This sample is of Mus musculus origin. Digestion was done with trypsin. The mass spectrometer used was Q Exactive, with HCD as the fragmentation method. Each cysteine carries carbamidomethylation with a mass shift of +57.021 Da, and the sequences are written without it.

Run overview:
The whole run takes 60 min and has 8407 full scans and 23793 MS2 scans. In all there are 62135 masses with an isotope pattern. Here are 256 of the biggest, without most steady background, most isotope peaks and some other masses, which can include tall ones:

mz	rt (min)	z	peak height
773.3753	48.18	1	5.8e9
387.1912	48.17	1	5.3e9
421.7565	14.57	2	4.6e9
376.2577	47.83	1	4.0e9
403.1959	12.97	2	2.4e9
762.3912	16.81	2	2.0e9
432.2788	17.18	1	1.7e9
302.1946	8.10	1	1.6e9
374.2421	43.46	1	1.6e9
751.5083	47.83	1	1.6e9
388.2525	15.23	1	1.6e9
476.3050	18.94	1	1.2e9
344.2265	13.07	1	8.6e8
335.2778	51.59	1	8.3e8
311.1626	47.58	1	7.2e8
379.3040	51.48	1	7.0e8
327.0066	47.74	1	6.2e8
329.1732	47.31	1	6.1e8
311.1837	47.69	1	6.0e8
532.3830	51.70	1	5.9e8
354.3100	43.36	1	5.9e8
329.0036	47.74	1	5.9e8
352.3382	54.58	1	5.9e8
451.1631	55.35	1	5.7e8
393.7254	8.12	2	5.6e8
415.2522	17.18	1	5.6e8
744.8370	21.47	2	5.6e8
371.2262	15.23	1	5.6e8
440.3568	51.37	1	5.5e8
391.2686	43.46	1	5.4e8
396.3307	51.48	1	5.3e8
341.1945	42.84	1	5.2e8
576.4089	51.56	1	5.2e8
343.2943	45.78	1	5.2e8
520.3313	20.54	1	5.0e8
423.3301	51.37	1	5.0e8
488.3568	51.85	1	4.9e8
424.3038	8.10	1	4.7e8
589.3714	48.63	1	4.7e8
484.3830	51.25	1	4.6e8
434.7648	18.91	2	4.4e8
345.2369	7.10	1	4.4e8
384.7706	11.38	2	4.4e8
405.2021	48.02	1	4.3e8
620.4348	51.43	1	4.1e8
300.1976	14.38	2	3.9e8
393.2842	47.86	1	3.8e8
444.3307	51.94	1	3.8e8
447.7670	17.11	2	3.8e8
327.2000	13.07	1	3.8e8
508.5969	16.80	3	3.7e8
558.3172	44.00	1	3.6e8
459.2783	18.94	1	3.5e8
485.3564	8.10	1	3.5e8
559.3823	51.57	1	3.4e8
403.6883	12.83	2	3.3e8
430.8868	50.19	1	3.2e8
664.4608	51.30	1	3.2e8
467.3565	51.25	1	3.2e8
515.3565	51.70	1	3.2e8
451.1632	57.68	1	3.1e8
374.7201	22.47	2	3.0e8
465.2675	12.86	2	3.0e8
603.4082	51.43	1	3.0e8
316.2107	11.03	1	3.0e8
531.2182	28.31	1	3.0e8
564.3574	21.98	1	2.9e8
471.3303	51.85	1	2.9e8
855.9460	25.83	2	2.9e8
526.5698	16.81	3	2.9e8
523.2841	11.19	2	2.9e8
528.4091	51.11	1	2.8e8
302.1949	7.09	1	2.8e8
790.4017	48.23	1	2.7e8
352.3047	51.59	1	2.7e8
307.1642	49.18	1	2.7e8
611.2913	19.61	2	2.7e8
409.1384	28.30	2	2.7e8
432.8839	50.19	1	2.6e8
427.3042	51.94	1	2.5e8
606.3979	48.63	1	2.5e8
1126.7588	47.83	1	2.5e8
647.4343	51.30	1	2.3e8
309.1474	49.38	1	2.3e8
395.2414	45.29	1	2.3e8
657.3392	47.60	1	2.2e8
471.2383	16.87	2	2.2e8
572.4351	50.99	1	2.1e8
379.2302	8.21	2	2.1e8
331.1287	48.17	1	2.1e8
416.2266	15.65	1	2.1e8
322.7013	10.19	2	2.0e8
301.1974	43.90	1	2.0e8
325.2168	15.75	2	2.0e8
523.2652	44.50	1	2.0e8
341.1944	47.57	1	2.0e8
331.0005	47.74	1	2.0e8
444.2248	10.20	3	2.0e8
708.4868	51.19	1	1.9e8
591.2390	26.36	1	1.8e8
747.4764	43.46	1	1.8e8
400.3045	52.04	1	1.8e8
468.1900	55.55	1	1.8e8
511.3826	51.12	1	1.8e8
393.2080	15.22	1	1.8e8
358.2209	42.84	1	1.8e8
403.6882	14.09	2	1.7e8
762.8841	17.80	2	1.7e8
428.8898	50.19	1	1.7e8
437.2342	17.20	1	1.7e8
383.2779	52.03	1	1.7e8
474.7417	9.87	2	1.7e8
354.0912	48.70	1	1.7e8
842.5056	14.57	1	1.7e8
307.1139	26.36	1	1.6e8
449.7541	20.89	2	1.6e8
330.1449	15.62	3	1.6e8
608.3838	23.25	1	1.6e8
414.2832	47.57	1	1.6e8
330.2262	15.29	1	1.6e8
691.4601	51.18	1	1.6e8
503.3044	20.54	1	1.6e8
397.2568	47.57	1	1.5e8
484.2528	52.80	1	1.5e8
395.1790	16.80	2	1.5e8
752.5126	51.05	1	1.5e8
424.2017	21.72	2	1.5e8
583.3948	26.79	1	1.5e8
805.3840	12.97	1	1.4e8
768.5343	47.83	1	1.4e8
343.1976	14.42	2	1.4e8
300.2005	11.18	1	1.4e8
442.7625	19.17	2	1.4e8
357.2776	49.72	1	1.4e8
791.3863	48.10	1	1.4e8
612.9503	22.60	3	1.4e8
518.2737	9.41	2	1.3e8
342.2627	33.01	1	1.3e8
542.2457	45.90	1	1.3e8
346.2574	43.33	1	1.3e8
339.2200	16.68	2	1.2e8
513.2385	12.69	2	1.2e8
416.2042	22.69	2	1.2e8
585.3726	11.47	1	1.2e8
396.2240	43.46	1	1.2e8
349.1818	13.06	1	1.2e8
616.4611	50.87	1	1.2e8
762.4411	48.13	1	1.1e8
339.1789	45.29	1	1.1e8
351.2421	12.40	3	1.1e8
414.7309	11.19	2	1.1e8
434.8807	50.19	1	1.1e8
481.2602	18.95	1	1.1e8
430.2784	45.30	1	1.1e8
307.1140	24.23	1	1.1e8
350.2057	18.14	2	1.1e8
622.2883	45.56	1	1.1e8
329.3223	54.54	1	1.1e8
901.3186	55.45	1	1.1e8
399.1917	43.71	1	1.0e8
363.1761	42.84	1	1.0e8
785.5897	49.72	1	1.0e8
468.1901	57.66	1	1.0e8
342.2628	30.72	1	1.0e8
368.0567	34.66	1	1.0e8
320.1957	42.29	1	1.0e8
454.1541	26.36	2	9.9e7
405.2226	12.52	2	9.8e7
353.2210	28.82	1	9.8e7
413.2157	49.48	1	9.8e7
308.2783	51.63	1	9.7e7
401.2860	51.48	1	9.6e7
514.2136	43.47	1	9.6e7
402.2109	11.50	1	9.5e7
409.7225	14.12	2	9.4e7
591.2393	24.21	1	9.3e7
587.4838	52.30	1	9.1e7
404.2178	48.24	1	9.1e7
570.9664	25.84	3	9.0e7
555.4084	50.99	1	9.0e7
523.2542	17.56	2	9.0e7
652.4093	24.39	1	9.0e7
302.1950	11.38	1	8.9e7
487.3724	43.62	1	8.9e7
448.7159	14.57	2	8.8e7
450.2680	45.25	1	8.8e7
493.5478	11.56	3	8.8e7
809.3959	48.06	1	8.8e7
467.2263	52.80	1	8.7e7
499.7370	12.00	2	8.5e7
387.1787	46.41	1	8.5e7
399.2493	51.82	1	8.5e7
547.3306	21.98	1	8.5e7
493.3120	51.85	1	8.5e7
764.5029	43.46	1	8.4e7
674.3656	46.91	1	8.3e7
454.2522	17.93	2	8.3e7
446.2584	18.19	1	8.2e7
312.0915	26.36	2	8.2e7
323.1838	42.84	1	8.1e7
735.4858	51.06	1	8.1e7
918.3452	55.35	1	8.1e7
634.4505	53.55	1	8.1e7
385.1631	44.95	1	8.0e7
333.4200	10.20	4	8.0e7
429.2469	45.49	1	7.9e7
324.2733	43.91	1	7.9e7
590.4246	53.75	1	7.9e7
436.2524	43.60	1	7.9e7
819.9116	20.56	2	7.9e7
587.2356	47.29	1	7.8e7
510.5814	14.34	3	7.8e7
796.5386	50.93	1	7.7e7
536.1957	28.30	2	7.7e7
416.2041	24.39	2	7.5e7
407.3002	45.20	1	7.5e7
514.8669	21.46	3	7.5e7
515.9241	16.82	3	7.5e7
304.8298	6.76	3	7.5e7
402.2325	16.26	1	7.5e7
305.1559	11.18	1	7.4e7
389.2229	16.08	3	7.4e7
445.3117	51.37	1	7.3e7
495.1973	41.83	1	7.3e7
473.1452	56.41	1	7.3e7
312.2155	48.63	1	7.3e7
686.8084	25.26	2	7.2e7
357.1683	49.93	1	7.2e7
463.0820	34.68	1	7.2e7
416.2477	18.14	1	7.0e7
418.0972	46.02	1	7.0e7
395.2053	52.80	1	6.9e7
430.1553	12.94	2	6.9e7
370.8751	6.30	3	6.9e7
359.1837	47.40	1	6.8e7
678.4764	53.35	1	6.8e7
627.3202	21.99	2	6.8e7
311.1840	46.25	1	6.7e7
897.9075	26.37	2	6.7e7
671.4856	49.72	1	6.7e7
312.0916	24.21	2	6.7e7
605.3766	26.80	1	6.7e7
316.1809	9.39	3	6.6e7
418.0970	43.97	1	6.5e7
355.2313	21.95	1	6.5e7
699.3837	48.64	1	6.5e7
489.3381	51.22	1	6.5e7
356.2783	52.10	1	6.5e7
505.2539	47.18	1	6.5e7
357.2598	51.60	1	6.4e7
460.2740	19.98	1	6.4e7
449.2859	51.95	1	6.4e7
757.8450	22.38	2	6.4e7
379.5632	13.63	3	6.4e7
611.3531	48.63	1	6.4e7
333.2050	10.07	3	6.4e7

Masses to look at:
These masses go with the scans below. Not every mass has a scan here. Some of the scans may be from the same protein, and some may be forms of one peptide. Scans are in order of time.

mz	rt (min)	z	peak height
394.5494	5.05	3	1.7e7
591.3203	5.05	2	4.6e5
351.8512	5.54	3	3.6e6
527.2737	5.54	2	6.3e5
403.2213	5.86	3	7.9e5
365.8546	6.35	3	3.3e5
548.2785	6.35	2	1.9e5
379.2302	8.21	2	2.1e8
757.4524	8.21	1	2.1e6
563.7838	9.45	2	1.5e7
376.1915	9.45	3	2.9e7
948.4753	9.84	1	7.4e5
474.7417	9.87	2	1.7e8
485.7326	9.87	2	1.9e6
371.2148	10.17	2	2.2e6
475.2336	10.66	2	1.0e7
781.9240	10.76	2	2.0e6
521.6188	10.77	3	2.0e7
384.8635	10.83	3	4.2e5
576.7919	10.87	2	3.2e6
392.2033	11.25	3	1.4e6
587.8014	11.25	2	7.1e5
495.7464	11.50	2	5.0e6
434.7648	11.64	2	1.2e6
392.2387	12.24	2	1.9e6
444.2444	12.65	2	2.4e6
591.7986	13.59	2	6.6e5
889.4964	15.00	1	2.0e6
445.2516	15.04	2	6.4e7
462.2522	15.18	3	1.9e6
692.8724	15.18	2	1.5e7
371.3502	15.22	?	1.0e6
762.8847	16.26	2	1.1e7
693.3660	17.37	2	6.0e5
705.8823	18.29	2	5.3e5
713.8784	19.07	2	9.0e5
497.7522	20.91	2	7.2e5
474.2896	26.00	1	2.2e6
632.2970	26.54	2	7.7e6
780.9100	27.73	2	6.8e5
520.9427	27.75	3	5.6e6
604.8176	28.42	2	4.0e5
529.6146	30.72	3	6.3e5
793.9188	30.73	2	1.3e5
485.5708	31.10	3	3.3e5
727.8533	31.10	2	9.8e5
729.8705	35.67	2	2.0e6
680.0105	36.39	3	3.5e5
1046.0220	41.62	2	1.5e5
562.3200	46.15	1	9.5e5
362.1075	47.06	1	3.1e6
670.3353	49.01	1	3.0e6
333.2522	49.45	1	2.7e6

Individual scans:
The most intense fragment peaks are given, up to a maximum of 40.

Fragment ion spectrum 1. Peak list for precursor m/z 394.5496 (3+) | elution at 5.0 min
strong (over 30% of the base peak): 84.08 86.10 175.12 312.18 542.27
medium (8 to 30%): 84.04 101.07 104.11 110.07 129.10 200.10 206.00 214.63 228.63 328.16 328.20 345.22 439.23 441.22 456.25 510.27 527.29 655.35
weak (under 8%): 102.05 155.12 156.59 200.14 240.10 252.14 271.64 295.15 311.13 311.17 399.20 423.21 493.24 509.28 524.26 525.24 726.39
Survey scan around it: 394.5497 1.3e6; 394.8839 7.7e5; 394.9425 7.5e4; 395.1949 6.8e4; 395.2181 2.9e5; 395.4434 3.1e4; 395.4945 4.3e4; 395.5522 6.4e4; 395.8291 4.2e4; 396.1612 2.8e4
Marked peaks: 175.12 = y1 | 312.18 = y2 | 156.59 = y2^2 | 441.22 = y3 | 542.27 = y4 | 271.64 = y4^2 | 655.35 = y5 | 726.39 = y6 | 200.14 = b2 | 328.20 = b3 | 456.25 = b4 | 228.63 = b4^2 | 527.29 = b5 | 295.15 = y2-17 | 423.21 = y3-18 | 524.26 = y4-18 | 525.24 = y4-17 | 311.17 = b3-17 | 439.23 = b4-17 | 509.28 = b5-18 | 510.27 = b5-17 | 200.10 = internal-AQ | 328.16 = internal-AQQ | 399.20 = internal-AQQA | 84.04 = Imm-E-18 | 84.08 = Imm-K-17 | 86.10 = Imm-L/I | 101.07 = Imm-Q | 102.05 = Imm-E | 110.07 = Imm-H
Likeliest peptide: KAQQAITEHR (0.99)
Protein: Small ribosomal subunit protein mS26 (Mrps26, Q80ZS3)

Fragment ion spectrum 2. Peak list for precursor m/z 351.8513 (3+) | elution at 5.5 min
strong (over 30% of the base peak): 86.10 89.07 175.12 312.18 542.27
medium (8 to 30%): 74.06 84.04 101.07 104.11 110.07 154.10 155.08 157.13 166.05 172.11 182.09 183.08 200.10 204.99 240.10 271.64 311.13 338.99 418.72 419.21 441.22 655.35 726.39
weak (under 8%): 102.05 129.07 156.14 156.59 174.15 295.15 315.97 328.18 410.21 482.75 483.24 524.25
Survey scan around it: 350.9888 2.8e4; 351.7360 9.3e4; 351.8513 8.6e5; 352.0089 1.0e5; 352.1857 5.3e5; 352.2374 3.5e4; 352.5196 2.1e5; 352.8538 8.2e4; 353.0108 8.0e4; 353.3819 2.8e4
Compared with scan 1, this peptide measures about 128.09 Da lighter. The peaks in common include that scan's y1, y2, y2^2, y3, y4, y4^2, y5 and y6. Shifted by that mass: that scan's b3 to 200.10 (b2 here).
Marked peaks: 175.12 = y1 | 312.18 = y2 | 156.59 = y2^2 | 441.22 = y3 | 542.27 = y4 | 271.64 = y4^2 | 655.35 = y5 | 328.18 = y5^2 | 726.39 = y6 | 200.10 = b2 | 295.15 = y2-17 | 524.25 = y4-18 | 418.72 = y7-18^2 | 419.21 = y7-17^2 | 482.75 = y8-18^2 | 483.24 = y8-17^2 | 182.09 = b2-18 | 183.08 = b2-17 | 311.13 = b3-17 | 172.11 = a2 | 74.06 = Imm-T | 84.04 = Imm-E-18 | 86.10 = Imm-L/I | 101.07 = Imm-Q | 102.05 = Imm-E | 110.07 = Imm-H
Likeliest peptide: AQQAITEHR (0.99)
Protein: Small ribosomal subunit protein mS26 (Mrps26, Q80ZS3)

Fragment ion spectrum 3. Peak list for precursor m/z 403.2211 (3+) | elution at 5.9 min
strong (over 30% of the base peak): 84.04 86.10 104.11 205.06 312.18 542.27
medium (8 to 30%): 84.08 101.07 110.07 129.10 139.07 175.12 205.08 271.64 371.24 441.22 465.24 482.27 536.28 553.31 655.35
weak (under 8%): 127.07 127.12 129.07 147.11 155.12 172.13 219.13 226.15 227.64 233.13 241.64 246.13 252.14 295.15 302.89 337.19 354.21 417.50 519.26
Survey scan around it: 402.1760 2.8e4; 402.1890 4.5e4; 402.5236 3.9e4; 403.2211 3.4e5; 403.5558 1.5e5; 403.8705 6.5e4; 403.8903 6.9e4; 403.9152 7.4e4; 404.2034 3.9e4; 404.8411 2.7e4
Against scan 1, the neutral mass is about 26.01 Da heavier. Shared peaks include scan 1's y1, y2, y3, y4, y4^2 and y5. Shifted by that mass, divided by the ion's charge: scan 1's b2 to 226.15, b3 to 354.21, b4 to 482.27, b4^2 to 241.64, b5 to 553.31.
Marked peaks: 175.12 = y1 | 312.18 = y2 | 441.22 = y3 | 542.27 = y4 | 271.64 = y4^2 | 655.35 = y5 | 155.12 = b1 | 226.15 = b2 | 354.21 = b3 | 482.27 = b4 | 241.64 = b4^2 | 553.31 = b5 | 295.15 = y2-17 | 337.19 = b3-17 | 465.24 = b4-17 | 233.13 = b4-17^2 | 536.28 = b5-17 | 127.12 = a1 | 84.04 = Imm-E-18 | 84.08 = Imm-K-17 | 86.10 = Imm-L/I | 101.07 = Imm-Q | 110.07 = Imm-H
Likeliest peptide: (+26)-KAQQAITEHR (0.90)
Protein: Small ribosomal subunit protein mS26 (Mrps26, Q80ZS3)

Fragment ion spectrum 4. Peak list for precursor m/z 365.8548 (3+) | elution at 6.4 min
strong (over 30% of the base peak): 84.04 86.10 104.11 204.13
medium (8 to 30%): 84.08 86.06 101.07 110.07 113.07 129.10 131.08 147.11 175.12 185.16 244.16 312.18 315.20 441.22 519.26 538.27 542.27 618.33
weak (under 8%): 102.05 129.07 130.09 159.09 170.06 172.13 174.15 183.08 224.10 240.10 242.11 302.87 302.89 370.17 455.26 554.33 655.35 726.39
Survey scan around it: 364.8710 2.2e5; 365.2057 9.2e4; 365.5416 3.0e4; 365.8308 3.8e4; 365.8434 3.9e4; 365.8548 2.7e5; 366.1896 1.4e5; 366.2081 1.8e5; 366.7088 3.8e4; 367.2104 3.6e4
Compared with scan 2, this peptide measures about 42.01 Da heavier. Shared peaks include scan 2's y1, y2, y4 and y6. Moved by the same mass: that scan's b2 to 242.11.
Marked peaks: 175.12 = y1 | 312.18 = y2 | 542.27 = y4 | 726.39 = y6 | 242.11 = b2 | 370.17 = b3 | 224.10 = b2-18 | 86.06 = a1 | 84.04 = Imm-E-18 | 86.10 = Imm-L/I | 101.07 = Imm-Q | 102.05 = Imm-E | 110.07 = Imm-H
Likeliest peptide: (ac)-AQQAITEHR (0.85)
Protein: Small ribosomal subunit protein mS26 (Mrps26, Q80ZS3)

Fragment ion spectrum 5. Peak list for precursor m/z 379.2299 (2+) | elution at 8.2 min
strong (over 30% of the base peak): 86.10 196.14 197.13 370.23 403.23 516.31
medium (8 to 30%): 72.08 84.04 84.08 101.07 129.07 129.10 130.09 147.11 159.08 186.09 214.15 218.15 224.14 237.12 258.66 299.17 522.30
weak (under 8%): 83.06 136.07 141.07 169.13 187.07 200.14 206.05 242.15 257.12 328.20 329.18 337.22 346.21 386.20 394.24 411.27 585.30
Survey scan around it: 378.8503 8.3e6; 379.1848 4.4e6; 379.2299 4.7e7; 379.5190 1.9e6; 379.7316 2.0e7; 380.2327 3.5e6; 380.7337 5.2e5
Marked peaks: 147.11 = y1 | 218.15 = y2 | 346.21 = y3 | 403.23 = y4 | 516.31 = y5 | 258.66 = y5^2 | 242.15 = b2 | 129.10 = y1-18 | 130.09 = y1-17 | 200.14 = y2-18 | 328.20 = y3-18 | 329.18 = y3-17 | 386.20 = y4-17 | 224.14 = b2-18 | 337.22 = b3-18 | 394.24 = b4-18 | 522.30 = b5-18 | 101.07 = a1 | 214.15 = a2 | 370.23 = precursor-18^2 | 186.09 = internal-GQ | 257.12 = internal-GQA | 299.17 = internal-LGQ | 84.04 = Imm-Q-17 | 84.08 = Imm-K-17 | 86.10 = Imm-L/I
Likeliest peptide: QILGQAK (0.99)
Protein: Cytochrome c oxidase subunit NDUFA4 (Ndufa4, Q62425)

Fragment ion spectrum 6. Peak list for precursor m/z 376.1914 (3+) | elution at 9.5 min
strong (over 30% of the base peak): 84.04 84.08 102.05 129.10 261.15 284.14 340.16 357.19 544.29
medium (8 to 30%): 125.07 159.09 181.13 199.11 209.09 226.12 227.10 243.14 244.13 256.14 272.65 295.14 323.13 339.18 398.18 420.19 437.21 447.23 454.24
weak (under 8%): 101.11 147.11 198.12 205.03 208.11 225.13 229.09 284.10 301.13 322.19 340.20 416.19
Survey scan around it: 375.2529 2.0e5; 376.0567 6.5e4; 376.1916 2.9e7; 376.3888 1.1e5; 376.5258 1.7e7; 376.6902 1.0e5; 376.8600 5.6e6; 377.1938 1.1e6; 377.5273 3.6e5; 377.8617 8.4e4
Marked peaks: 147.11 = y1 | 261.15 = y2 | 447.23 = y3 | 544.29 = y4 | 272.65 = y4^2 | 243.14 = b2 | 357.19 = b3 | 454.24 = b4 | 129.10 = y1-18 | 244.13 = y2-17 | 225.13 = b2-18 | 226.12 = b2-17 | 339.18 = b3-18 | 340.16 = b3-17 | 437.21 = b4-17 | 101.11 = a1 | 199.11 = internal-PE-28 | 209.09 = internal-PE-18 | 227.10 = internal-PE | 229.09 = internal-NN | 256.14 = internal-PW-28 | 284.14 = internal-PW | 301.13 = internal-WN | 398.18 = internal-PWN | 84.04 = Imm-E-18 | 84.08 = Imm-K-17 | 102.05 = Imm-E | 159.09 = Imm-W
Likeliest peptide: KNNPEPWNK (0.99)
Protein: Cytochrome c oxidase subunit NDUFA4 (Ndufa4, Q62425)

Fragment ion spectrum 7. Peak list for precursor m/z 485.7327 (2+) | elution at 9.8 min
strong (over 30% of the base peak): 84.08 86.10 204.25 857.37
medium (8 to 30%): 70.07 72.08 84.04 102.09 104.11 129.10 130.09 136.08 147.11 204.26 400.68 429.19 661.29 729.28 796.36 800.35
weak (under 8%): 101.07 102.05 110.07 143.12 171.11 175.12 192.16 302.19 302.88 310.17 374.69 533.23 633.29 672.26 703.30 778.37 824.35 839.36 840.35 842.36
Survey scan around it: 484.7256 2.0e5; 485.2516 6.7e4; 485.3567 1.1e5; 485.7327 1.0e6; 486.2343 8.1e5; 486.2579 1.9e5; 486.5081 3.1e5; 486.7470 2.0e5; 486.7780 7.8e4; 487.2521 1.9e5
Marked peaks: 147.11 = y1 | 310.17 = y2 | 703.30 = y5 | 800.35 = y6 | 400.68 = y6^2 | 857.37 = y7 | 429.19 = y7^2 | 171.11 = b2 | 533.23 = b5 | 661.29 = b6 | 824.35 = b7 | 129.10 = y1-18 | 130.09 = y1-17 | 839.36 = y7-18 | 840.35 = y7-17 | 143.12 = a2 | 633.29 = a6 | 796.36 = a7 | 70.07 = Imm-P | 84.04 = Imm-Q-17 | 84.08 = Imm-K-17 | 86.10 = Imm-L/I | 101.07 = Imm-Q | 136.08 = Imm-Y
Likeliest peptide: LGPNEQYK with a sodium ion in place of a proton (+21.982 Da); the site is not settled (0.90)
Protein: Cytochrome c oxidase subunit NDUFA4 (Ndufa4, Q62425)

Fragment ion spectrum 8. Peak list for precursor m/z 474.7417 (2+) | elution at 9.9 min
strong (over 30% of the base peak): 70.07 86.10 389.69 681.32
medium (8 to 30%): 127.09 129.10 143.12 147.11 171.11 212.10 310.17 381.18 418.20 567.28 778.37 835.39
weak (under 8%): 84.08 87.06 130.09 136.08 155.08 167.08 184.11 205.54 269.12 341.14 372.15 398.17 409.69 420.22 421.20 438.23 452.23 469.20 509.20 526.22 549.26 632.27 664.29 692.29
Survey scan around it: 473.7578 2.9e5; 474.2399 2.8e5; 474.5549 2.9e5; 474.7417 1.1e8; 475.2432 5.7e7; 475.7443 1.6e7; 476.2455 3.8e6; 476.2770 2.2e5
Relative to scan 7, the neutral mass is about 21.98 Da lighter. Recurring here: scan 7's b2, y1 and y2. Moved by the same mass, divided by the ion's charge: scan 7's y5 to 681.32, y6 to 778.37, y6^2 to 389.69, y7 to 835.39, y7^2 to 418.20.
Marked peaks: 147.11 = y1 | 310.17 = y2 | 438.23 = y3 | 567.28 = y4 | 681.32 = y5 | 778.37 = y6 | 389.69 = y6^2 | 835.39 = y7 | 418.20 = y7^2 | 171.11 = b2 | 129.10 = y1-18 | 130.09 = y1-17 | 420.22 = y3-18 | 421.20 = y3-17 | 549.26 = y4-18 | 664.29 = y5-17 | 381.18 = y6-17^2 | 409.69 = y7-17^2 | 143.12 = a2 | 127.09 = internal-GP-28 | 155.08 = internal-GP | 184.11 = internal-PN-28 | 212.10 = internal-PN | 269.12 = internal-GPN | 341.14 = internal-PNE | 372.15 = internal-NEQ | 398.17 = internal-GPNE | 469.20 = internal-PNEQ | 632.27 = internal-PNEQY | 70.07 = Imm-P | 84.08 = Imm-K-17 | 86.10 = Imm-L/I | 87.06 = Imm-N | 136.08 = Imm-Y
Likeliest peptide: LGPNEQYK (0.99)
Protein: Cytochrome c oxidase subunit NDUFA4 (Ndufa4, Q62425)

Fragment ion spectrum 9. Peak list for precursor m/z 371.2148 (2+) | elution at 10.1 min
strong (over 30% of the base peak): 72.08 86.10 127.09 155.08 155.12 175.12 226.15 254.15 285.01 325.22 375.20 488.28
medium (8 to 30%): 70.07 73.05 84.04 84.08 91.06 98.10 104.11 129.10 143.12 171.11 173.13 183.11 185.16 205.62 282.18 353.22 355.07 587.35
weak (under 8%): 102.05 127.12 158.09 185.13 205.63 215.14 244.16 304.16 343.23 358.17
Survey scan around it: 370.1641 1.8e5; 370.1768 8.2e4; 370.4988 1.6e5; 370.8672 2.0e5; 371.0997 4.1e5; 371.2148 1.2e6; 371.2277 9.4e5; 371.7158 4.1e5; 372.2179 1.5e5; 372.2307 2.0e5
Marked peaks: 175.12 = y1 | 304.16 = y2 | 375.20 = y3 | 488.28 = y4 | 587.35 = y5 | 155.08 = b2 | 254.15 = b3 | 158.09 = y1-17 | 358.17 = y3-17 | 70.07 = a1 | 127.09 = a2 | 226.15 = a3 | 185.13 = internal-LA | 72.08 = Imm-V | 84.04 = Imm-E-18 | 86.10 = Imm-L/I | 102.05 = Imm-E
Likeliest peptide: (+26)-AGVLAER (0.85)
Protein: Small ribosomal subunit protein mS26 (Mrps26, Q80ZS3)

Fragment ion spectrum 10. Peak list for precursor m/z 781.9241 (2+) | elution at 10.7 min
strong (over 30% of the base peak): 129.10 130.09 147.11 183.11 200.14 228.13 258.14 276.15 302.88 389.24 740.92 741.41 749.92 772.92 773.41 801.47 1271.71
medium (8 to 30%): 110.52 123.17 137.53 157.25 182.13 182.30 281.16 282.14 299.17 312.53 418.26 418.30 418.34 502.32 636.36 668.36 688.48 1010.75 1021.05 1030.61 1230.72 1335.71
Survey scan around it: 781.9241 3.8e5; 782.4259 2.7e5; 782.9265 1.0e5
Marked peaks: 147.11 = y1 | 276.15 = y2 | 389.24 = y3 | 502.32 = y4 | 801.47 = y7 | 1030.61 = y9 | 1335.71 = y12 | 668.36 = y12^2 | 228.13 = b2 | 299.17 = b3 | 129.10 = y1-18 | 130.09 = y1-17 | 258.14 = y2-18 | 1271.71 = y12-64 | 636.36 = y12-64^2 | 281.16 = b3-18 | 282.14 = b3-17 | 200.14 = a2 | 749.92 = precursor-64^2 | 772.92 = precursor-18^2 | 773.41 = precursor-17^2
Likeliest peptide: QVASM(ox)TKPTTIIEK (0.99)
Protein: Fatty acid-binding protein, heart (Fabp3, P11404)

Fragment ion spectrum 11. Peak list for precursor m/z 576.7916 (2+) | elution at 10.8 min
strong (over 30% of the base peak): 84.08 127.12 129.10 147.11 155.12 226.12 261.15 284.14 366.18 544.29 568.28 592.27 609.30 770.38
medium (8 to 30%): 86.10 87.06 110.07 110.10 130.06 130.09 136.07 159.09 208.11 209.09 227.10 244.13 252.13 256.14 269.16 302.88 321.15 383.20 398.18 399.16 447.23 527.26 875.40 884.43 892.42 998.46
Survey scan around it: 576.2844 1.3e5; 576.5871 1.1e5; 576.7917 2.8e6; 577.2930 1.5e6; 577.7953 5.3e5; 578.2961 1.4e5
Against scan 6, the neutral mass is about 26.02 Da heavier. Recurring here: scan 6's y1, y2, y3 and y4. Moved by the same mass: that scan's b2 to 269.16, b3 to 383.20.
Marked peaks: 147.11 = y1 | 261.15 = y2 | 447.23 = y3 | 544.29 = y4 | 770.38 = y6 | 884.43 = y7 | 998.46 = y8 | 155.12 = b1 | 269.16 = b2 | 383.20 = b3 | 609.30 = b5 | 892.42 = b7 | 129.10 = y1-18 | 130.09 = y1-17 | 244.13 = y2-17 | 527.26 = y4-17 | 252.13 = b2-17 | 366.18 = b3-17 | 592.27 = b5-17 | 875.40 = b7-17 | 127.12 = a1 | 568.28 = precursor-17^2 | 209.09 = internal-PE-18 | 227.10 = internal-PE | 256.14 = internal-PW-28 | 284.14 = internal-PW | 398.18 = internal-PWN | 84.08 = Imm-K-17 | 87.06 = Imm-N | 159.09 = Imm-W
Likeliest peptide: (+26)-KNNPEPWNK (0.90)
Protein: Cytochrome c oxidase subunit NDUFA4 (Ndufa4, Q62425)

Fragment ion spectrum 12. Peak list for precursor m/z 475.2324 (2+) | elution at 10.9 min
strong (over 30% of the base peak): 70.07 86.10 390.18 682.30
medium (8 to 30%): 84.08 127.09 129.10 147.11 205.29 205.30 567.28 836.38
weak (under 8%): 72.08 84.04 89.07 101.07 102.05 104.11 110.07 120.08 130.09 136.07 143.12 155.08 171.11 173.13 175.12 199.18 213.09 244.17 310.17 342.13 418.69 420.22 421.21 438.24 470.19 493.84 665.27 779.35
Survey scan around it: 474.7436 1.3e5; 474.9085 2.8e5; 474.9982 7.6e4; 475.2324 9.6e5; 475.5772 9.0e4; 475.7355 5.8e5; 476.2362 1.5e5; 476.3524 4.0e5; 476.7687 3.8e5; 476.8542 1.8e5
Relative to scan 8, this peptide measures about 0.98 Da heavier. The peaks in common include scan 8's b2, y1, y2, y3 and y4. Shifted by that mass, divided by the ion's charge: scan 8's y5 to 682.30, y6 to 779.35, y6^2 to 390.18, y7 to 836.38, y7^2 to 418.69.
Marked peaks: 147.11 = y1 | 310.17 = y2 | 438.24 = y3 | 567.28 = y4 | 682.30 = y5 | 779.35 = y6 | 390.18 = y6^2 | 836.38 = y7 | 418.69 = y7^2 | 171.11 = b2 | 129.10 = y1-18 | 130.09 = y1-17 | 420.22 = y3-18 | 421.21 = y3-17 | 665.27 = y5-17 | 143.12 = a2 | 127.09 = internal-GP-28 | 155.08 = internal-GP | 213.09 = internal-PN(deam) | 342.13 = internal-PN(deam)E | 470.19 = internal-PN(deam)EQ | 70.07 = Imm-P | 84.04 = Imm-E-18 | 84.08 = Imm-K-17 | 86.10 = Imm-L/I | 101.07 = Imm-Q | 102.05 = Imm-E | 136.07 = Imm-Y
Likeliest peptide: LGPN(deam)EQYK (0.99)
Protein: Cytochrome c oxidase subunit NDUFA4 (Ndufa4, Q62425)

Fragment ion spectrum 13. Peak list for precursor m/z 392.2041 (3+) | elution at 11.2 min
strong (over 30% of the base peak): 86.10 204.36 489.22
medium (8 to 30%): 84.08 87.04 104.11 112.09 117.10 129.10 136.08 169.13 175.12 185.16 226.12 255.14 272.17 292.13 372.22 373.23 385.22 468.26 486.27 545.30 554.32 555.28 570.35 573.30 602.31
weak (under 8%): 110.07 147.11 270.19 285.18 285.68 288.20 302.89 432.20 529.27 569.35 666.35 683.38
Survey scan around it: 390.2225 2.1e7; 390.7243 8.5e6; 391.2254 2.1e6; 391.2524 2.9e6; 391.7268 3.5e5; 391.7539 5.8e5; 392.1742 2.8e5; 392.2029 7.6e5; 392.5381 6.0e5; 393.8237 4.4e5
Marked peaks: 175.12 = y1 | 272.17 = y2 | 432.20 = y3 | 489.22 = y4 | 602.31 = y5 | 270.19 = b2 | 385.22 = b3 | 486.27 = b4 | 573.30 = b5 | 255.14 = y2-17 | 468.26 = b4-18 | 545.30 = a5 | 86.10 = Imm-L/I | 112.09 = Imm-R-17
Likeliest peptide: RLDTSLGCPR (0.99)
Protein: Methionine-R-sulfoxide reductase B2, mitochondrial (Msrb2, Q78J03)

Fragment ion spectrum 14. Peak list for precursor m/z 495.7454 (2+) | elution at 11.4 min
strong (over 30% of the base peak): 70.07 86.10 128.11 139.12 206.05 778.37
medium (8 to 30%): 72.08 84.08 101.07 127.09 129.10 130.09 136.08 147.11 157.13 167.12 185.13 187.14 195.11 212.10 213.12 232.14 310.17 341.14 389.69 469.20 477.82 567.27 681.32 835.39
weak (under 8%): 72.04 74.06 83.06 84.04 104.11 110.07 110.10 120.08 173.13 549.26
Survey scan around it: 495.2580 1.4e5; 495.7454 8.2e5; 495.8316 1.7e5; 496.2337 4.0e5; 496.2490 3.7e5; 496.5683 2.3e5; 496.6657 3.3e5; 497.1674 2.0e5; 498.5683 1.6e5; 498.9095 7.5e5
Compared with scan 8, this peptide measures about 42.01 Da heavier. Shared peaks include that scan's y1, y4, y6, y6^2 and y7. Moved by the same mass: scan 8's b2 to 213.12.
Marked peaks: 147.11 = y1 | 567.27 = y4 | 778.37 = y6 | 389.69 = y6^2 | 835.39 = y7 | 213.12 = b2 | 310.17 = b3 | 681.32 = b6 | 129.10 = y1-18 | 130.09 = y1-17 | 549.26 = y4-18 | 195.11 = b2-18 | 128.11 = a1 | 185.13 = a2 | 212.10 = internal-PN | 341.14 = internal-PNE | 469.20 = internal-PNEQ | 70.07 = Imm-P | 84.04 = Imm-E-18 | 84.08 = Imm-K-17 | 86.10 = Imm-L/I | 101.07 = Imm-Q | 136.08 = Imm-Y
Likeliest peptide: (ac)-LGPNEQYK (0.85)
Protein: Cytochrome c oxidase subunit NDUFA4 (Ndufa4, Q62425)

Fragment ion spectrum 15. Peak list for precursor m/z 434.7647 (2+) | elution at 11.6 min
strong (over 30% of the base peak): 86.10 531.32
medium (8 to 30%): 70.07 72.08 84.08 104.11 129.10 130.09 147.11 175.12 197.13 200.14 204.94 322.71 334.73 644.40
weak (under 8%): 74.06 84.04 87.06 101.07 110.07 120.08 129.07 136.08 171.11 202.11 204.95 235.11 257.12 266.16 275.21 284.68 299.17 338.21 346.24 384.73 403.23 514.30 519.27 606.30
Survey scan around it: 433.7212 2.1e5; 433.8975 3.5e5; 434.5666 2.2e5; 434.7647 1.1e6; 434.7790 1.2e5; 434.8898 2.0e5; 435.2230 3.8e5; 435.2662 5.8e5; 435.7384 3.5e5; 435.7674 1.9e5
Marked peaks: 147.11 = y1 | 275.21 = y2 | 346.24 = y3 | 531.32 = y5 | 266.16 = y5^2 | 644.40 = y6 | 322.71 = y6^2 | 338.21 = b3 | 129.10 = y1-18 | 130.09 = y1-17 | 514.30 = y5-17 | 84.04 = a1 | 197.13 = a2 | 171.11 = internal-LG | 200.14 = internal-AK | 257.12 = internal-GQA | 299.17 = internal-LGQ | 84.08 = Imm-K-17 | 86.10 = Imm-L/I | 101.07 = Imm-Q
Likeliest peptide: (pyro)-QILGQAKK (0.99)
Protein: Cytochrome c oxidase subunit NDUFA4 (Ndufa4, Q62425)

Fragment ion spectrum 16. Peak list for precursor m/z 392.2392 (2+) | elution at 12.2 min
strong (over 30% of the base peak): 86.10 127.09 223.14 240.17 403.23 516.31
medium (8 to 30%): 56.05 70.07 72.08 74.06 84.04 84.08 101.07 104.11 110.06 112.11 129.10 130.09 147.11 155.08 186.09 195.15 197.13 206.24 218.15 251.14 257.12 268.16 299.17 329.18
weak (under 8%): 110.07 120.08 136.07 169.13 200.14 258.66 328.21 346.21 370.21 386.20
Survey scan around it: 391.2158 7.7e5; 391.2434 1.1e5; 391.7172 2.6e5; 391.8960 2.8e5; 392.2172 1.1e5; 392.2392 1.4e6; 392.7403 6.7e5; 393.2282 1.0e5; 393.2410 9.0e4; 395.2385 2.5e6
Against scan 5, the neutral mass is about 26.02 Da heavier. The peaks in common include that scan's y1, y2, y3, y4, y5 and y5^2. Shifted by that mass: scan 5's b2 to 268.16.
Marked peaks: 147.11 = y1 | 218.15 = y2 | 346.21 = y3 | 403.23 = y4 | 516.31 = y5 | 258.66 = y5^2 | 155.08 = b1 | 268.16 = b2 | 129.10 = y1-18 | 130.09 = y1-17 | 200.14 = y2-18 | 329.18 = y3-17 | 386.20 = y4-17 | 251.14 = b2-17 | 127.09 = a1 | 240.17 = a2 | 186.09 = internal-GQ | 257.12 = internal-GQA | 299.17 = internal-LGQ | 370.21 = internal-LGQA | 84.04 = Imm-Q-17 | 84.08 = Imm-K-17 | 86.10 = Imm-L/I | 101.07 = Imm-Q
Likeliest peptide: (+26)-QILGQAK (0.90)
Protein: Cytochrome c oxidase subunit NDUFA4 (Ndufa4, Q62425)

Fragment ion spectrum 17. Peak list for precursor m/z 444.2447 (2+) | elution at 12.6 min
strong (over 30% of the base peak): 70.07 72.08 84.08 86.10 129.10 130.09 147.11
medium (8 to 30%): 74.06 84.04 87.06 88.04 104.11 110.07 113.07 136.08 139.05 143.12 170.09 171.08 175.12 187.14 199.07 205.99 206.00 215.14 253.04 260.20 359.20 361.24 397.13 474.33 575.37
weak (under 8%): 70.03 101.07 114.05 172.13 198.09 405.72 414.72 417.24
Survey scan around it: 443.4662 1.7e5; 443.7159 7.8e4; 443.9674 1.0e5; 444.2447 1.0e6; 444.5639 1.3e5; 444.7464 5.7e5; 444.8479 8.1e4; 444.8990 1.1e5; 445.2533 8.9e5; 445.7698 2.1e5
Marked peaks: 147.11 = y1 | 260.20 = y2 | 361.24 = y3 | 474.33 = y4 | 575.37 = y5 | 198.09 = b2 | 129.10 = y1-18 | 130.09 = y1-17 | 397.13 = b4-17 | 113.07 = a1 | 170.09 = a2 | 187.14 = internal-TI-28 | 215.14 = internal-TI | 74.06 = Imm-T | 84.08 = Imm-K-17 | 86.10 = Imm-L/I | 87.06 = Imm-N | 88.04 = Imm-D
Likeliest peptide: (+26)-NGDTITIK (0.85)
Protein: Fatty acid-binding protein, heart (Fabp3, P11404)

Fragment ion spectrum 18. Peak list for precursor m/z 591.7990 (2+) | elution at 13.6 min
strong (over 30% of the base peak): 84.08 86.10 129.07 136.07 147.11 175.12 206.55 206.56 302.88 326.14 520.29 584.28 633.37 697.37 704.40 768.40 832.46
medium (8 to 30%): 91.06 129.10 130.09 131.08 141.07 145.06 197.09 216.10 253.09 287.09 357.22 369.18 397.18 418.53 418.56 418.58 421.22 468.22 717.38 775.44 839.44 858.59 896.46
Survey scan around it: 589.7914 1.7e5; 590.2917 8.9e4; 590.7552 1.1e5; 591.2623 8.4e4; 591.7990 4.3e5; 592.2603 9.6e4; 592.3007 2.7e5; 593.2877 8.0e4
Marked peaks: 175.12 = y1 | 421.22 = y3 | 584.28 = y4 | 697.37 = y5 | 768.40 = y6 | 839.44 = y7 | 896.46 = y8 | 129.07 = b2 | 357.22 = y3-64 | 520.29 = y4-64 | 633.37 = y5-64 | 704.40 = y6-64 | 775.44 = y7-64 | 832.46 = y8-64 | 326.14 = b5-18 | 397.18 = b6-18 | 468.22 = b7-18 | 216.10 = internal-GGT | 86.10 = Imm-L/I | 136.07 = Imm-Y
Likeliest peptide: AGGTGAALYVM(ox)R (0.99)
Protein: Cytochrome c oxidase subunit NDUFA4 (Ndufa4, Q62425)

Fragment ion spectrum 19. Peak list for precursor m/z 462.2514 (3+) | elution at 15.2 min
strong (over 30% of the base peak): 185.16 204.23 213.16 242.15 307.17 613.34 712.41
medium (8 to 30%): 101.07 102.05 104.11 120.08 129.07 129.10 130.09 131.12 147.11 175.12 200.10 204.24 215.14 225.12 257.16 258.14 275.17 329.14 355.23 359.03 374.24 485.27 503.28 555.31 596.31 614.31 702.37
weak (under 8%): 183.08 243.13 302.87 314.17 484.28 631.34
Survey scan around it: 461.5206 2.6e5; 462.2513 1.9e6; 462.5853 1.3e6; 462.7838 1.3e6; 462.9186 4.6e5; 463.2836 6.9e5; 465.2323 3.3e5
Marked peaks: 147.11 = y1 | 275.17 = y2 | 374.24 = y3 | 503.28 = y4 | 631.34 = y5 | 702.37 = y6 | 242.15 = b2 | 355.23 = b3 | 484.28 = b4 | 555.31 = b5 | 129.10 = y1-18 | 130.09 = y1-17 | 257.16 = y2-18 | 258.14 = y2-17 | 485.27 = y4-18 | 614.31 = y5-17 | 225.12 = b2-17 | 200.10 = internal-AQ | 215.14 = internal-LE-28 | 243.13 = internal-LE | 314.17 = internal-LEA | 329.14 = internal-EAQ | 101.07 = Imm-Q | 102.05 = Imm-E
Likeliest peptide: LQLEAQAQEVQK (0.99)
Protein: Small ribosomal subunit protein mS26 (Mrps26, Q80ZS3)

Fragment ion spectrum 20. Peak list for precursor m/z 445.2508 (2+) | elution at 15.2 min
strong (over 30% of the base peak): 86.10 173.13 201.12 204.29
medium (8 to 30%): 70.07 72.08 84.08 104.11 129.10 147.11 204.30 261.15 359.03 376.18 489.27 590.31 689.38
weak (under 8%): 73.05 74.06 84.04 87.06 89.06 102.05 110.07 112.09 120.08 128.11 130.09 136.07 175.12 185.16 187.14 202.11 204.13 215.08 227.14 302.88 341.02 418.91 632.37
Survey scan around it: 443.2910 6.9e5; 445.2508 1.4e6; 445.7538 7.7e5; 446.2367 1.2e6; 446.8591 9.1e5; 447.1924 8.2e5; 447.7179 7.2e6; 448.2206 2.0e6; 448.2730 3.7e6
Marked peaks: 147.11 = y1 | 204.13 = y2 | 261.15 = y3 | 376.18 = y4 | 489.27 = y5 | 590.31 = y6 | 689.38 = y7 | 201.12 = b2 | 129.10 = y1-18 | 130.09 = y1-17 | 173.13 = a2 | 72.08 = Imm-V | 74.06 = Imm-T | 84.08 = Imm-K-17 | 86.10 = Imm-L/I
Likeliest peptide: SLVTLDGGK (0.99)
Protein: Fatty acid-binding protein, heart (Fabp3, P11404)

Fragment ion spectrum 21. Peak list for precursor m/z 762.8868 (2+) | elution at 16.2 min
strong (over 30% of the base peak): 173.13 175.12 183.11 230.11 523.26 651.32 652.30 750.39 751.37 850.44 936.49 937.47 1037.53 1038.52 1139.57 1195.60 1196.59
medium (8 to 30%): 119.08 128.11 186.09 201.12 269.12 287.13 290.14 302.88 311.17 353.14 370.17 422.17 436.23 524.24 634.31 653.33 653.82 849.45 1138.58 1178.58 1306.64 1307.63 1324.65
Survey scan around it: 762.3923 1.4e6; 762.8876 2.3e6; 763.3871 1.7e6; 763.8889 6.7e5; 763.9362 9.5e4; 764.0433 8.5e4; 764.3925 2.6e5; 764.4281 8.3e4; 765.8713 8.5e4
Marked peaks: 175.12 = y1 | 436.23 = y3 | 523.26 = y4 | 652.30 = y5 | 751.37 = y6 | 850.44 = y7 | 937.47 = y8 | 1038.52 = y9 | 1139.57 = y10 | 1196.59 = y11 | 1324.65 = y12 | 201.12 = b2 | 1178.58 = y11-18 | 1306.64 = y12-18 | 1307.63 = y12-17 | 653.82 = y12-18^2 | 183.11 = b2-18 | 311.17 = b3-18 | 173.13 = a2 | 186.09 = internal-QG | 230.11 = internal-TQ | 269.12 = internal-TQG-18 | 287.13 = internal-TQG
Likeliest peptide: VTQGTTSVVQ(deam)SFNR (0.80); alternatively VTQGTTSVVQSFN(deam)R (0.15)

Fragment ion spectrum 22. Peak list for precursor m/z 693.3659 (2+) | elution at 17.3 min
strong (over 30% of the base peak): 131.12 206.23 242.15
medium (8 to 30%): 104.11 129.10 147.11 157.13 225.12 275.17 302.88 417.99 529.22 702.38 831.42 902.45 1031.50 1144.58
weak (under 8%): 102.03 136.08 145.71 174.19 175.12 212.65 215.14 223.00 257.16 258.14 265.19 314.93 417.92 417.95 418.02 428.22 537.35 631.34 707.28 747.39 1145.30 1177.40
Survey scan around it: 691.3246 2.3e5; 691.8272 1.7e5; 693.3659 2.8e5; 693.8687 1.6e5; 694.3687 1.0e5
Compared with scan 19, the neutral mass is about 0.98 Da heavier. Shared peaks include that scan's b2, y1, y2, y5 and y6.
Marked peaks: 147.11 = y1 | 275.17 = y2 | 631.34 = y5 | 702.38 = y6 | 831.42 = y7 | 902.45 = y8 | 1031.50 = y9 | 1144.58 = y10 | 242.15 = b2 | 129.10 = y1-18 | 257.16 = y2-18 | 258.14 = y2-17 | 225.12 = b2-17
Likeliest peptide: LQLEAQ(deam)AQEVQK (0.99)
Protein: Small ribosomal subunit protein mS26 (Mrps26, Q80ZS3)

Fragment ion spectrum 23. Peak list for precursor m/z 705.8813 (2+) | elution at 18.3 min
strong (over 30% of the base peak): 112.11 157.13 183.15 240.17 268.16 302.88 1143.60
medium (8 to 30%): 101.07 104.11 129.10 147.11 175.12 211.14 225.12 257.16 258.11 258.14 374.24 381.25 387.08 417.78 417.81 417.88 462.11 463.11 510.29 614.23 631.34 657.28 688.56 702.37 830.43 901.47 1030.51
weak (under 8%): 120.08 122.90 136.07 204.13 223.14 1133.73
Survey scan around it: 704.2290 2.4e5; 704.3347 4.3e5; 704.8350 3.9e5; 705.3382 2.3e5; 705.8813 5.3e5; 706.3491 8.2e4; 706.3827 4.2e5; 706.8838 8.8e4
Relative to scan 19, this peptide measures about 26.02 Da heavier. Recurring here: scan 19's y1, y3, y5 and y6. Moved by the same mass: that scan's b2 to 268.16, b3 to 381.25, b4 to 510.29.
Marked peaks: 147.11 = y1 | 374.24 = y3 | 631.34 = y5 | 702.37 = y6 | 830.43 = y7 | 901.47 = y8 | 1030.51 = y9 | 1143.60 = y10 | 268.16 = b2 | 381.25 = b3 | 510.29 = b4 | 129.10 = y1-18 | 257.16 = y2-18 | 258.14 = y2-17 | 112.11 = a1 | 240.17 = a2 | 258.11 = internal-QE | 101.07 = Imm-Q
Likeliest peptide: (+26)-LQLEAQAQEVQK (0.85)
Protein: Small ribosomal subunit protein mS26 (Mrps26, Q80ZS3)

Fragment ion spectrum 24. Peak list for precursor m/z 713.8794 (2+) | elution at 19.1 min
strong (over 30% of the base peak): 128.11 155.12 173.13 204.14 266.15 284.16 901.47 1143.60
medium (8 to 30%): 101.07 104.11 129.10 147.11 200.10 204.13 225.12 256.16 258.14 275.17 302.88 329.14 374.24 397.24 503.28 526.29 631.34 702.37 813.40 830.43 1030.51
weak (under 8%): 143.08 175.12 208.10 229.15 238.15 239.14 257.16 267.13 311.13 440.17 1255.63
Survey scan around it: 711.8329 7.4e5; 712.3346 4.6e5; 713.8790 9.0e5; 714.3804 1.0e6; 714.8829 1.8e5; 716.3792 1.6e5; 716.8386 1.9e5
Relative to scan 19, this peptide measures about 42.01 Da heavier. Recurring here: scan 19's y1, y2, y3, y4, y5 and y6. Moved by the same mass: that scan's b2 to 284.16, b3 to 397.24, b4 to 526.29.
Marked peaks: 147.11 = y1 | 275.17 = y2 | 374.24 = y3 | 503.28 = y4 | 631.34 = y5 | 702.37 = y6 | 830.43 = y7 | 901.47 = y8 | 1030.51 = y9 | 1143.60 = y10 | 284.16 = b2 | 397.24 = b3 | 526.29 = b4 | 129.10 = y1-18 | 257.16 = y2-18 | 258.14 = y2-17 | 813.40 = y7-17 | 266.15 = b2-18 | 267.13 = b2-17 | 128.11 = a1 | 256.16 = a2 | 200.10 = internal-AQ | 311.13 = internal-EAQ-18 | 329.14 = internal-EAQ | 101.07 = Imm-Q
Likeliest peptide: (ac)-LQLEAQAQEVQK (0.80)
Protein: Small ribosomal subunit protein mS26 (Mrps26, Q80ZS3), if the peptide is right

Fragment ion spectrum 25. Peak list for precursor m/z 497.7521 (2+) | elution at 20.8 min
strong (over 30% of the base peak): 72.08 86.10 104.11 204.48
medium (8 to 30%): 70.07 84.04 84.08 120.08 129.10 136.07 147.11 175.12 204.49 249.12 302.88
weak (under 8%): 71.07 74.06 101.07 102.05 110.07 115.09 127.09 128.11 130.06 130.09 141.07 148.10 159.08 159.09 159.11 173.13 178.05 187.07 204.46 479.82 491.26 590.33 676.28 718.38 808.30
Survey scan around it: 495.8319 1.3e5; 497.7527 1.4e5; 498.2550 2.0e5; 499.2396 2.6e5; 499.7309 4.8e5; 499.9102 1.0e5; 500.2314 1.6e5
Marked peaks: 147.11 = y1 | 491.26 = y4 | 590.33 = y5 | 187.07 = b2 | 129.10 = y1-18 | 130.09 = y1-17 | 159.08 = a2 | 72.08 = Imm-V | 74.06 = Imm-T | 84.08 = Imm-K-17 | 120.08 = Imm-F | 159.09 = Imm-W
Likeliest peptide: ADAFVGTWK (0.98)
Protein: Fatty acid-binding protein, heart (Fabp3, P11404)

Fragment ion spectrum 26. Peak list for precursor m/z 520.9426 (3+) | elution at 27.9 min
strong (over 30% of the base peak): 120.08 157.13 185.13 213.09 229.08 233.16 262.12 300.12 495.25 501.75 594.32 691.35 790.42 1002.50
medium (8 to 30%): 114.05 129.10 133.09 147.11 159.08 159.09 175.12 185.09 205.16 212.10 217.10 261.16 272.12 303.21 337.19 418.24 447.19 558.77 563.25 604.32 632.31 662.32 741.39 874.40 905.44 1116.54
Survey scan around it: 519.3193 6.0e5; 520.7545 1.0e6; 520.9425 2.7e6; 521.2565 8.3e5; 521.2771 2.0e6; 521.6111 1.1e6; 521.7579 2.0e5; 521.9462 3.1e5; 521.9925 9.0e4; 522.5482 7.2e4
Marked peaks: 147.11 = y1 | 303.21 = y2 | 418.24 = y3 | 604.32 = y4 | 691.35 = y5 | 790.42 = y6 | 905.44 = y7 | 1002.50 = y8 | 501.75 = y8^2 | 1116.54 = y9 | 558.77 = y9^2 | 632.31 = y10^2 | 185.13 = b2 | 129.10 = y1-18 | 157.13 = a2 | 185.09 = internal-PD-28 | 212.10 = internal-NP | 213.09 = internal-PD | 233.16 = internal-LF-28 | 261.16 = internal-LF | 262.12 = internal-FN | 120.08 = Imm-F | 159.09 = Imm-W
Likeliest peptide: LALFNPDVSWDRK (0.99)
Protein: Cytochrome c oxidase subunit NDUFA4 (Ndufa4, Q62425)

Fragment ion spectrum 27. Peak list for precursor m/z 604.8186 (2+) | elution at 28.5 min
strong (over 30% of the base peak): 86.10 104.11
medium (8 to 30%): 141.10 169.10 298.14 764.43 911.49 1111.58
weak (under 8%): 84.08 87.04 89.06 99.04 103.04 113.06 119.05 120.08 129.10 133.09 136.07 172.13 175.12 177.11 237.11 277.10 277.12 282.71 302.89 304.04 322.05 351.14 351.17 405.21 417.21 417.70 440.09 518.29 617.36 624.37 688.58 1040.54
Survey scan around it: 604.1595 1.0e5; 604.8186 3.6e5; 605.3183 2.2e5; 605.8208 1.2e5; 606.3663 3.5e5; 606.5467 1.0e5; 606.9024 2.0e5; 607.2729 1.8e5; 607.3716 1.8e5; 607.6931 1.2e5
Marked peaks: 175.12 = y1 | 405.21 = y3 | 518.29 = y4 | 617.36 = y5 | 764.43 = y6 | 911.49 = y7 | 1040.54 = y8 | 1111.58 = y9 | 169.10 = b2 | 298.14 = b3 | 141.10 = a2 | 277.12 = internal-EF | 86.10 = Imm-L/I | 120.08 = Imm-F
Likeliest peptide: PAEFFVLTER (0.99)
Protein: Small ribosomal subunit protein mS26 (Mrps26, Q80ZS3)

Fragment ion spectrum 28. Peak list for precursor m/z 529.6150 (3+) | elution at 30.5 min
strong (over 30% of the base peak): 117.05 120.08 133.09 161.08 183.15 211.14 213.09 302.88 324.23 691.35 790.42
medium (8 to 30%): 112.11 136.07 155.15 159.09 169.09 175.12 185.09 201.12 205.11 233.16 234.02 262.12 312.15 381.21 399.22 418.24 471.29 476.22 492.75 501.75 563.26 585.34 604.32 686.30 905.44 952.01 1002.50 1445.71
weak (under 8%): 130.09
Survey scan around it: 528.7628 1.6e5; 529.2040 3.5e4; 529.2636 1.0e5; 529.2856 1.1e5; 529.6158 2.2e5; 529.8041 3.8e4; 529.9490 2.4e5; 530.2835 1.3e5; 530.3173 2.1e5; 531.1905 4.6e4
Relative to scan 26, the neutral mass is about 26.02 Da heavier. Recurring here: that scan's y3, y4, y5, y6, y7, y8 and y8^2. Moved by the same mass: scan 26's b2 to 211.14.
Marked peaks: 418.24 = y3 | 604.32 = y4 | 691.35 = y5 | 790.42 = y6 | 905.44 = y7 | 1002.50 = y8 | 501.75 = y8^2 | 211.14 = b2 | 324.23 = b3 | 471.29 = b4 | 585.34 = b5 | 130.09 = y1-17 | 492.75 = y8-18^2 | 112.11 = a1 | 183.15 = a2 | 185.09 = internal-PD-28 | 213.09 = internal-PD | 262.12 = internal-FN | 312.15 = internal-PDV | 120.08 = Imm-F | 159.09 = Imm-W
Likeliest peptide: (+26)-LALFNPDVSWDRK (0.90)
Protein: Cytochrome c oxidase subunit NDUFA4 (Ndufa4, Q62425)

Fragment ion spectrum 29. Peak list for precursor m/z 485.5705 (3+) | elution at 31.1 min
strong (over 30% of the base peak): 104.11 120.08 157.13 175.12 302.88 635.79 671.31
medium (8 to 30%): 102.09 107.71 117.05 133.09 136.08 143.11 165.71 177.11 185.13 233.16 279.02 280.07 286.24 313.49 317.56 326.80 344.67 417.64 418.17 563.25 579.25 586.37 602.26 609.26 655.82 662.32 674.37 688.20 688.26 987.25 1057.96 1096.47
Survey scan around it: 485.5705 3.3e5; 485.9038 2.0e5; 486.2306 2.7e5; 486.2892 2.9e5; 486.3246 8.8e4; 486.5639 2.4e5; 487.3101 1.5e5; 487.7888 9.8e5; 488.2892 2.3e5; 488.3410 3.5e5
Marked peaks: 175.12 = y1 | 563.25 = y4 | 662.32 = y5 | 579.25 = y9^2 | 635.79 = y10^2 | 671.31 = y11^2 | 185.13 = b2 | 157.13 = a2 | 120.08 = Imm-F
Likeliest peptide: LALFNPDVSWDR with a sodium ion in place of a proton (+21.982 Da) (unlocalised) (0.90)
Protein: Cytochrome c oxidase subunit NDUFA4 (Ndufa4, Q62425)

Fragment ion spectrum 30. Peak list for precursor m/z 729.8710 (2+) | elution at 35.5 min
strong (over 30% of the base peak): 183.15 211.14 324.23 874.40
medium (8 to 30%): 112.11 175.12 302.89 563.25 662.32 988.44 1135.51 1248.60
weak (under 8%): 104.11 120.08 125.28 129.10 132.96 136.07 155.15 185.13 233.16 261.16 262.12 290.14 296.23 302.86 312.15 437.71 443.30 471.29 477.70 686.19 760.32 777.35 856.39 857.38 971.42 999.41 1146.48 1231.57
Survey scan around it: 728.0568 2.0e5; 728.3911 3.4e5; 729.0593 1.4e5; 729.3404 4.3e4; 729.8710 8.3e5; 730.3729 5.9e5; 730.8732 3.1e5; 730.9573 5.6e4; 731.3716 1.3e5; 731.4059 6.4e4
Compared with scan 28, this peptide measures about 128.10 Da lighter. The peaks in common include that scan's b2, b3 and b4. Moved by the same mass: scan 28's y3 to 290.14 (y2 here), y5 to 563.25 (y4 here), y6 to 662.32 (y5 here), y7 to 777.35 (y6 here), y8 to 874.40 (y7 here).
Marked peaks: 175.12 = y1 | 290.14 = y2 | 563.25 = y4 | 662.32 = y5 | 777.35 = y6 | 874.40 = y7 | 437.71 = y7^2 | 988.44 = y8 | 1135.51 = y9 | 1248.60 = y10 | 211.14 = b2 | 324.23 = b3 | 471.29 = b4 | 760.32 = y6-17 | 856.39 = y7-18 | 857.38 = y7-17 | 971.42 = y8-17 | 1231.57 = y10-17 | 112.11 = a1 | 183.15 = a2 | 296.23 = a3 | 443.30 = a4 | 185.13 = internal-AL | 233.16 = internal-LF-28 | 261.16 = internal-LF | 262.12 = internal-FN | 312.15 = internal-PDV | 120.08 = Imm-F
Likeliest peptide: (+26)-LALFNPDVSWDR (0.90)
Protein: Cytochrome c oxidase subunit NDUFA4 (Ndufa4, Q62425)

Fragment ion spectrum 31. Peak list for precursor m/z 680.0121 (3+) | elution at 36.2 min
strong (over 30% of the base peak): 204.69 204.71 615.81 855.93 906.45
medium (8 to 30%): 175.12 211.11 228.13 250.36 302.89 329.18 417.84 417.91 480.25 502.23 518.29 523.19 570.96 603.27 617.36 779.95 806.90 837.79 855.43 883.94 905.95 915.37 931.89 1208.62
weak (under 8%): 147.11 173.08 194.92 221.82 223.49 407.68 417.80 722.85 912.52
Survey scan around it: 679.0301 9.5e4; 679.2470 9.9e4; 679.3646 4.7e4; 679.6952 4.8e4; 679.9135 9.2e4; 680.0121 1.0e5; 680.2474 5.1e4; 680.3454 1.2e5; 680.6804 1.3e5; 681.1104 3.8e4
Marked peaks: 175.12 = y1 | 518.29 = y4 | 617.36 = y5 | 615.81 = y10^2 | 722.85 = y12^2 | 806.90 = y14^2 | 855.43 = y15^2 | 905.95 = y16^2 | 228.13 = b2 | 329.18 = b3 | 211.11 = b2-17 | 480.25 = internal-PPAVD | 855.93 = y15^2 M+1 | 906.45 = y16^2 M+1
Likeliest peptide: VQTPPAVDPAEFFVLTER with a sodium ion in place of a proton (+21.982 Da); the site is not settled (0.40)
Protein: Small ribosomal subunit protein mS26 (Mrps26, Q80ZS3), if the peptide is right

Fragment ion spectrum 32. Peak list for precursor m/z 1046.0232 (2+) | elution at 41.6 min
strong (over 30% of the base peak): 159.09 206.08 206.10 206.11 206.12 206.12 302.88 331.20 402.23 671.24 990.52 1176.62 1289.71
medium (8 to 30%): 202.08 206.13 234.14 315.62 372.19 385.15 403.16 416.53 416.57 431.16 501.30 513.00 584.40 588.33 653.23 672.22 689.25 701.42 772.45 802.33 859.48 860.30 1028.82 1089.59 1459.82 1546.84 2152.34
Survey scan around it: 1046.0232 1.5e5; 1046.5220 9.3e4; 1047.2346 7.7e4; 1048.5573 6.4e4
Marked peaks: 234.14 = y2 | 331.20 = y3 | 402.23 = y4 | 501.30 = y5 | 588.33 = y6 | 701.42 = y7 | 772.45 = y8 | 859.48 = y9 | 990.52 = y10 | 1089.59 = y11 | 1176.62 = y12 | 1289.71 = y13 | 1459.82 = y15 | 1546.84 = y16 | 431.16 = b3 | 689.25 = b6 | 802.33 = b7 | 671.24 = b6-18 | 672.22 = b6-17 | 403.16 = a3 | 202.08 = internal-NS | 372.19 = internal-NSGI | 159.09 = Imm-W
Likeliest peptide: (ac)-DSWNSGIISVMSALSVAPSK (0.70)
Protein: MICOS complex subunit MIC13 (Micos13, Q8R404), if the peptide is right

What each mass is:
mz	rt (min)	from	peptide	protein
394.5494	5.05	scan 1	KAQQAITEHR	Mrps26
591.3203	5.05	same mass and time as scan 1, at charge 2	KAQQAITEHR	Mrps26
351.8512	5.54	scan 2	AQQAITEHR	Mrps26
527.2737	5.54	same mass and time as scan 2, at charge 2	AQQAITEHR	Mrps26
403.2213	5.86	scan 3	(+26)-KAQQAITEHR	Mrps26
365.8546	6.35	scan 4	(ac)-AQQAITEHR	Mrps26
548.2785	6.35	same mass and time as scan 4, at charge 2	(ac)-AQQAITEHR	Mrps26
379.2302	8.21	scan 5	QILGQAK	Ndufa4
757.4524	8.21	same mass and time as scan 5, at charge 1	QILGQAK	Ndufa4
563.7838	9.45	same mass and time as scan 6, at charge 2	KNNPEPWNK	Ndufa4
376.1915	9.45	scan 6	KNNPEPWNK	Ndufa4
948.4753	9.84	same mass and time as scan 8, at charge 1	LGPNEQYK	Ndufa4
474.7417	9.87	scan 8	LGPNEQYK	Ndufa4
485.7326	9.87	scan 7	LGPNEQYK, carrying a sodium ion in place of a proton (+21.982 Da) at an undetermined site	Ndufa4
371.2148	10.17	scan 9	(+26)-AGVLAER	Mrps26
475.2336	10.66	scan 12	LGPN(deam)EQYK	Ndufa4
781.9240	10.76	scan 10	QVASM(ox)TKPTTIIEK	Fabp3
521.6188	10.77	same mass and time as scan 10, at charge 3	QVASM(ox)TKPTTIIEK	Fabp3
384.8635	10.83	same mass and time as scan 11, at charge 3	(+26)-KNNPEPWNK	Ndufa4
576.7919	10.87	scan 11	(+26)-KNNPEPWNK	Ndufa4
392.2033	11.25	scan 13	RLDTSLGCPR	Msrb2
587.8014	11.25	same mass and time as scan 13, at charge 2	RLDTSLGCPR	Msrb2
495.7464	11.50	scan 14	(ac)-LGPNEQYK	Ndufa4
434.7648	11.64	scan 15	(pyro)-QILGQAKK	Ndufa4
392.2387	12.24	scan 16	(+26)-QILGQAK	Ndufa4
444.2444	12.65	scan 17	(+26)-NGDTITIK	Fabp3
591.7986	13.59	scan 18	AGGTGAALYVM(ox)R	Ndufa4
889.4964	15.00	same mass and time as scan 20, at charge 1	SLVTLDGGK	Fabp3
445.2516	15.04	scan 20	SLVTLDGGK	Fabp3
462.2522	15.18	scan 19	LQLEAQAQEVQK	Mrps26
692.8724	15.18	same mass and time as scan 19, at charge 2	LQLEAQAQEVQK	Mrps26
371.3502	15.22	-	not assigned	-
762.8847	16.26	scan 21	VTQGTTSVVQ(deam)SFNR (site uncertain)	-
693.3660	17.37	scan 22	LQLEAQ(deam)AQEVQK	Mrps26
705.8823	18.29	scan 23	(+26)-LQLEAQAQEVQK	Mrps26
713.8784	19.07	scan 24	(ac)-LQLEAQAQEVQK (uncertain)	Mrps26, if the peptide is right
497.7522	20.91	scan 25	ADAFVGTWK	Fabp3
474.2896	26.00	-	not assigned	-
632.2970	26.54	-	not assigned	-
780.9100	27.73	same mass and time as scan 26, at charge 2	LALFNPDVSWDRK	Ndufa4
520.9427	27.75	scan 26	LALFNPDVSWDRK	Ndufa4
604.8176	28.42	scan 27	PAEFFVLTER	Mrps26
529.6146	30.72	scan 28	(+26)-LALFNPDVSWDRK	Ndufa4
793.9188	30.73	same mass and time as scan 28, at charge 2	(+26)-LALFNPDVSWDRK	Ndufa4
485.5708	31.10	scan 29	LALFNPDVSWDR with a sodium ion in place of a proton (+21.982 Da) (unlocalised)	Ndufa4
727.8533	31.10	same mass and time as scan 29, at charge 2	LALFNPDVSWDR and a sodium ion in place of a proton (+21.982 Da), position not fixed by the fragments	Ndufa4
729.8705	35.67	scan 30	(+26)-LALFNPDVSWDR	Ndufa4
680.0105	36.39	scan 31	VQTPPAVDPAEFFVLTER with a sodium ion in place of a proton (+21.982 Da); the site is not settled (only a guess)	Mrps26, if the peptide is right
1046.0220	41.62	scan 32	(ac)-DSWNSGIISVMSALSVAPSK (uncertain)	Micos13, if the peptide is right
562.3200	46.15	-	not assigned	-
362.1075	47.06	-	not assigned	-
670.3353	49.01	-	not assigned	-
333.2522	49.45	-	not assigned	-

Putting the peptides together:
- Scans 1, 2, 3, 4, 9, 19, 22, 23 and 27: 5 peptides of Small ribosomal subunit protein mS26 (Mrps26, Q80ZS3). These scans cover residues 50-59, 87-103 and 124-135 of its 200 residues. Scans 24 and 31 may belong here too.
- Scans 5, 6, 7, 8, 11, 12, 14, 15, 16, 18, 26, 28, 29 and 30: 7 peptides of Cytochrome c oxidase subunit NDUFA4 (Ndufa4, Q62425). These scans cover residues 4-11 and 24-64 of its 82 residues.
- Scans 10, 17, 20 and 25: 4 peptides of Fatty acid-binding protein, heart (Fabp3, P11404). These scans cover residues 2-10, 32-53 and 83-91 of its 133 residues.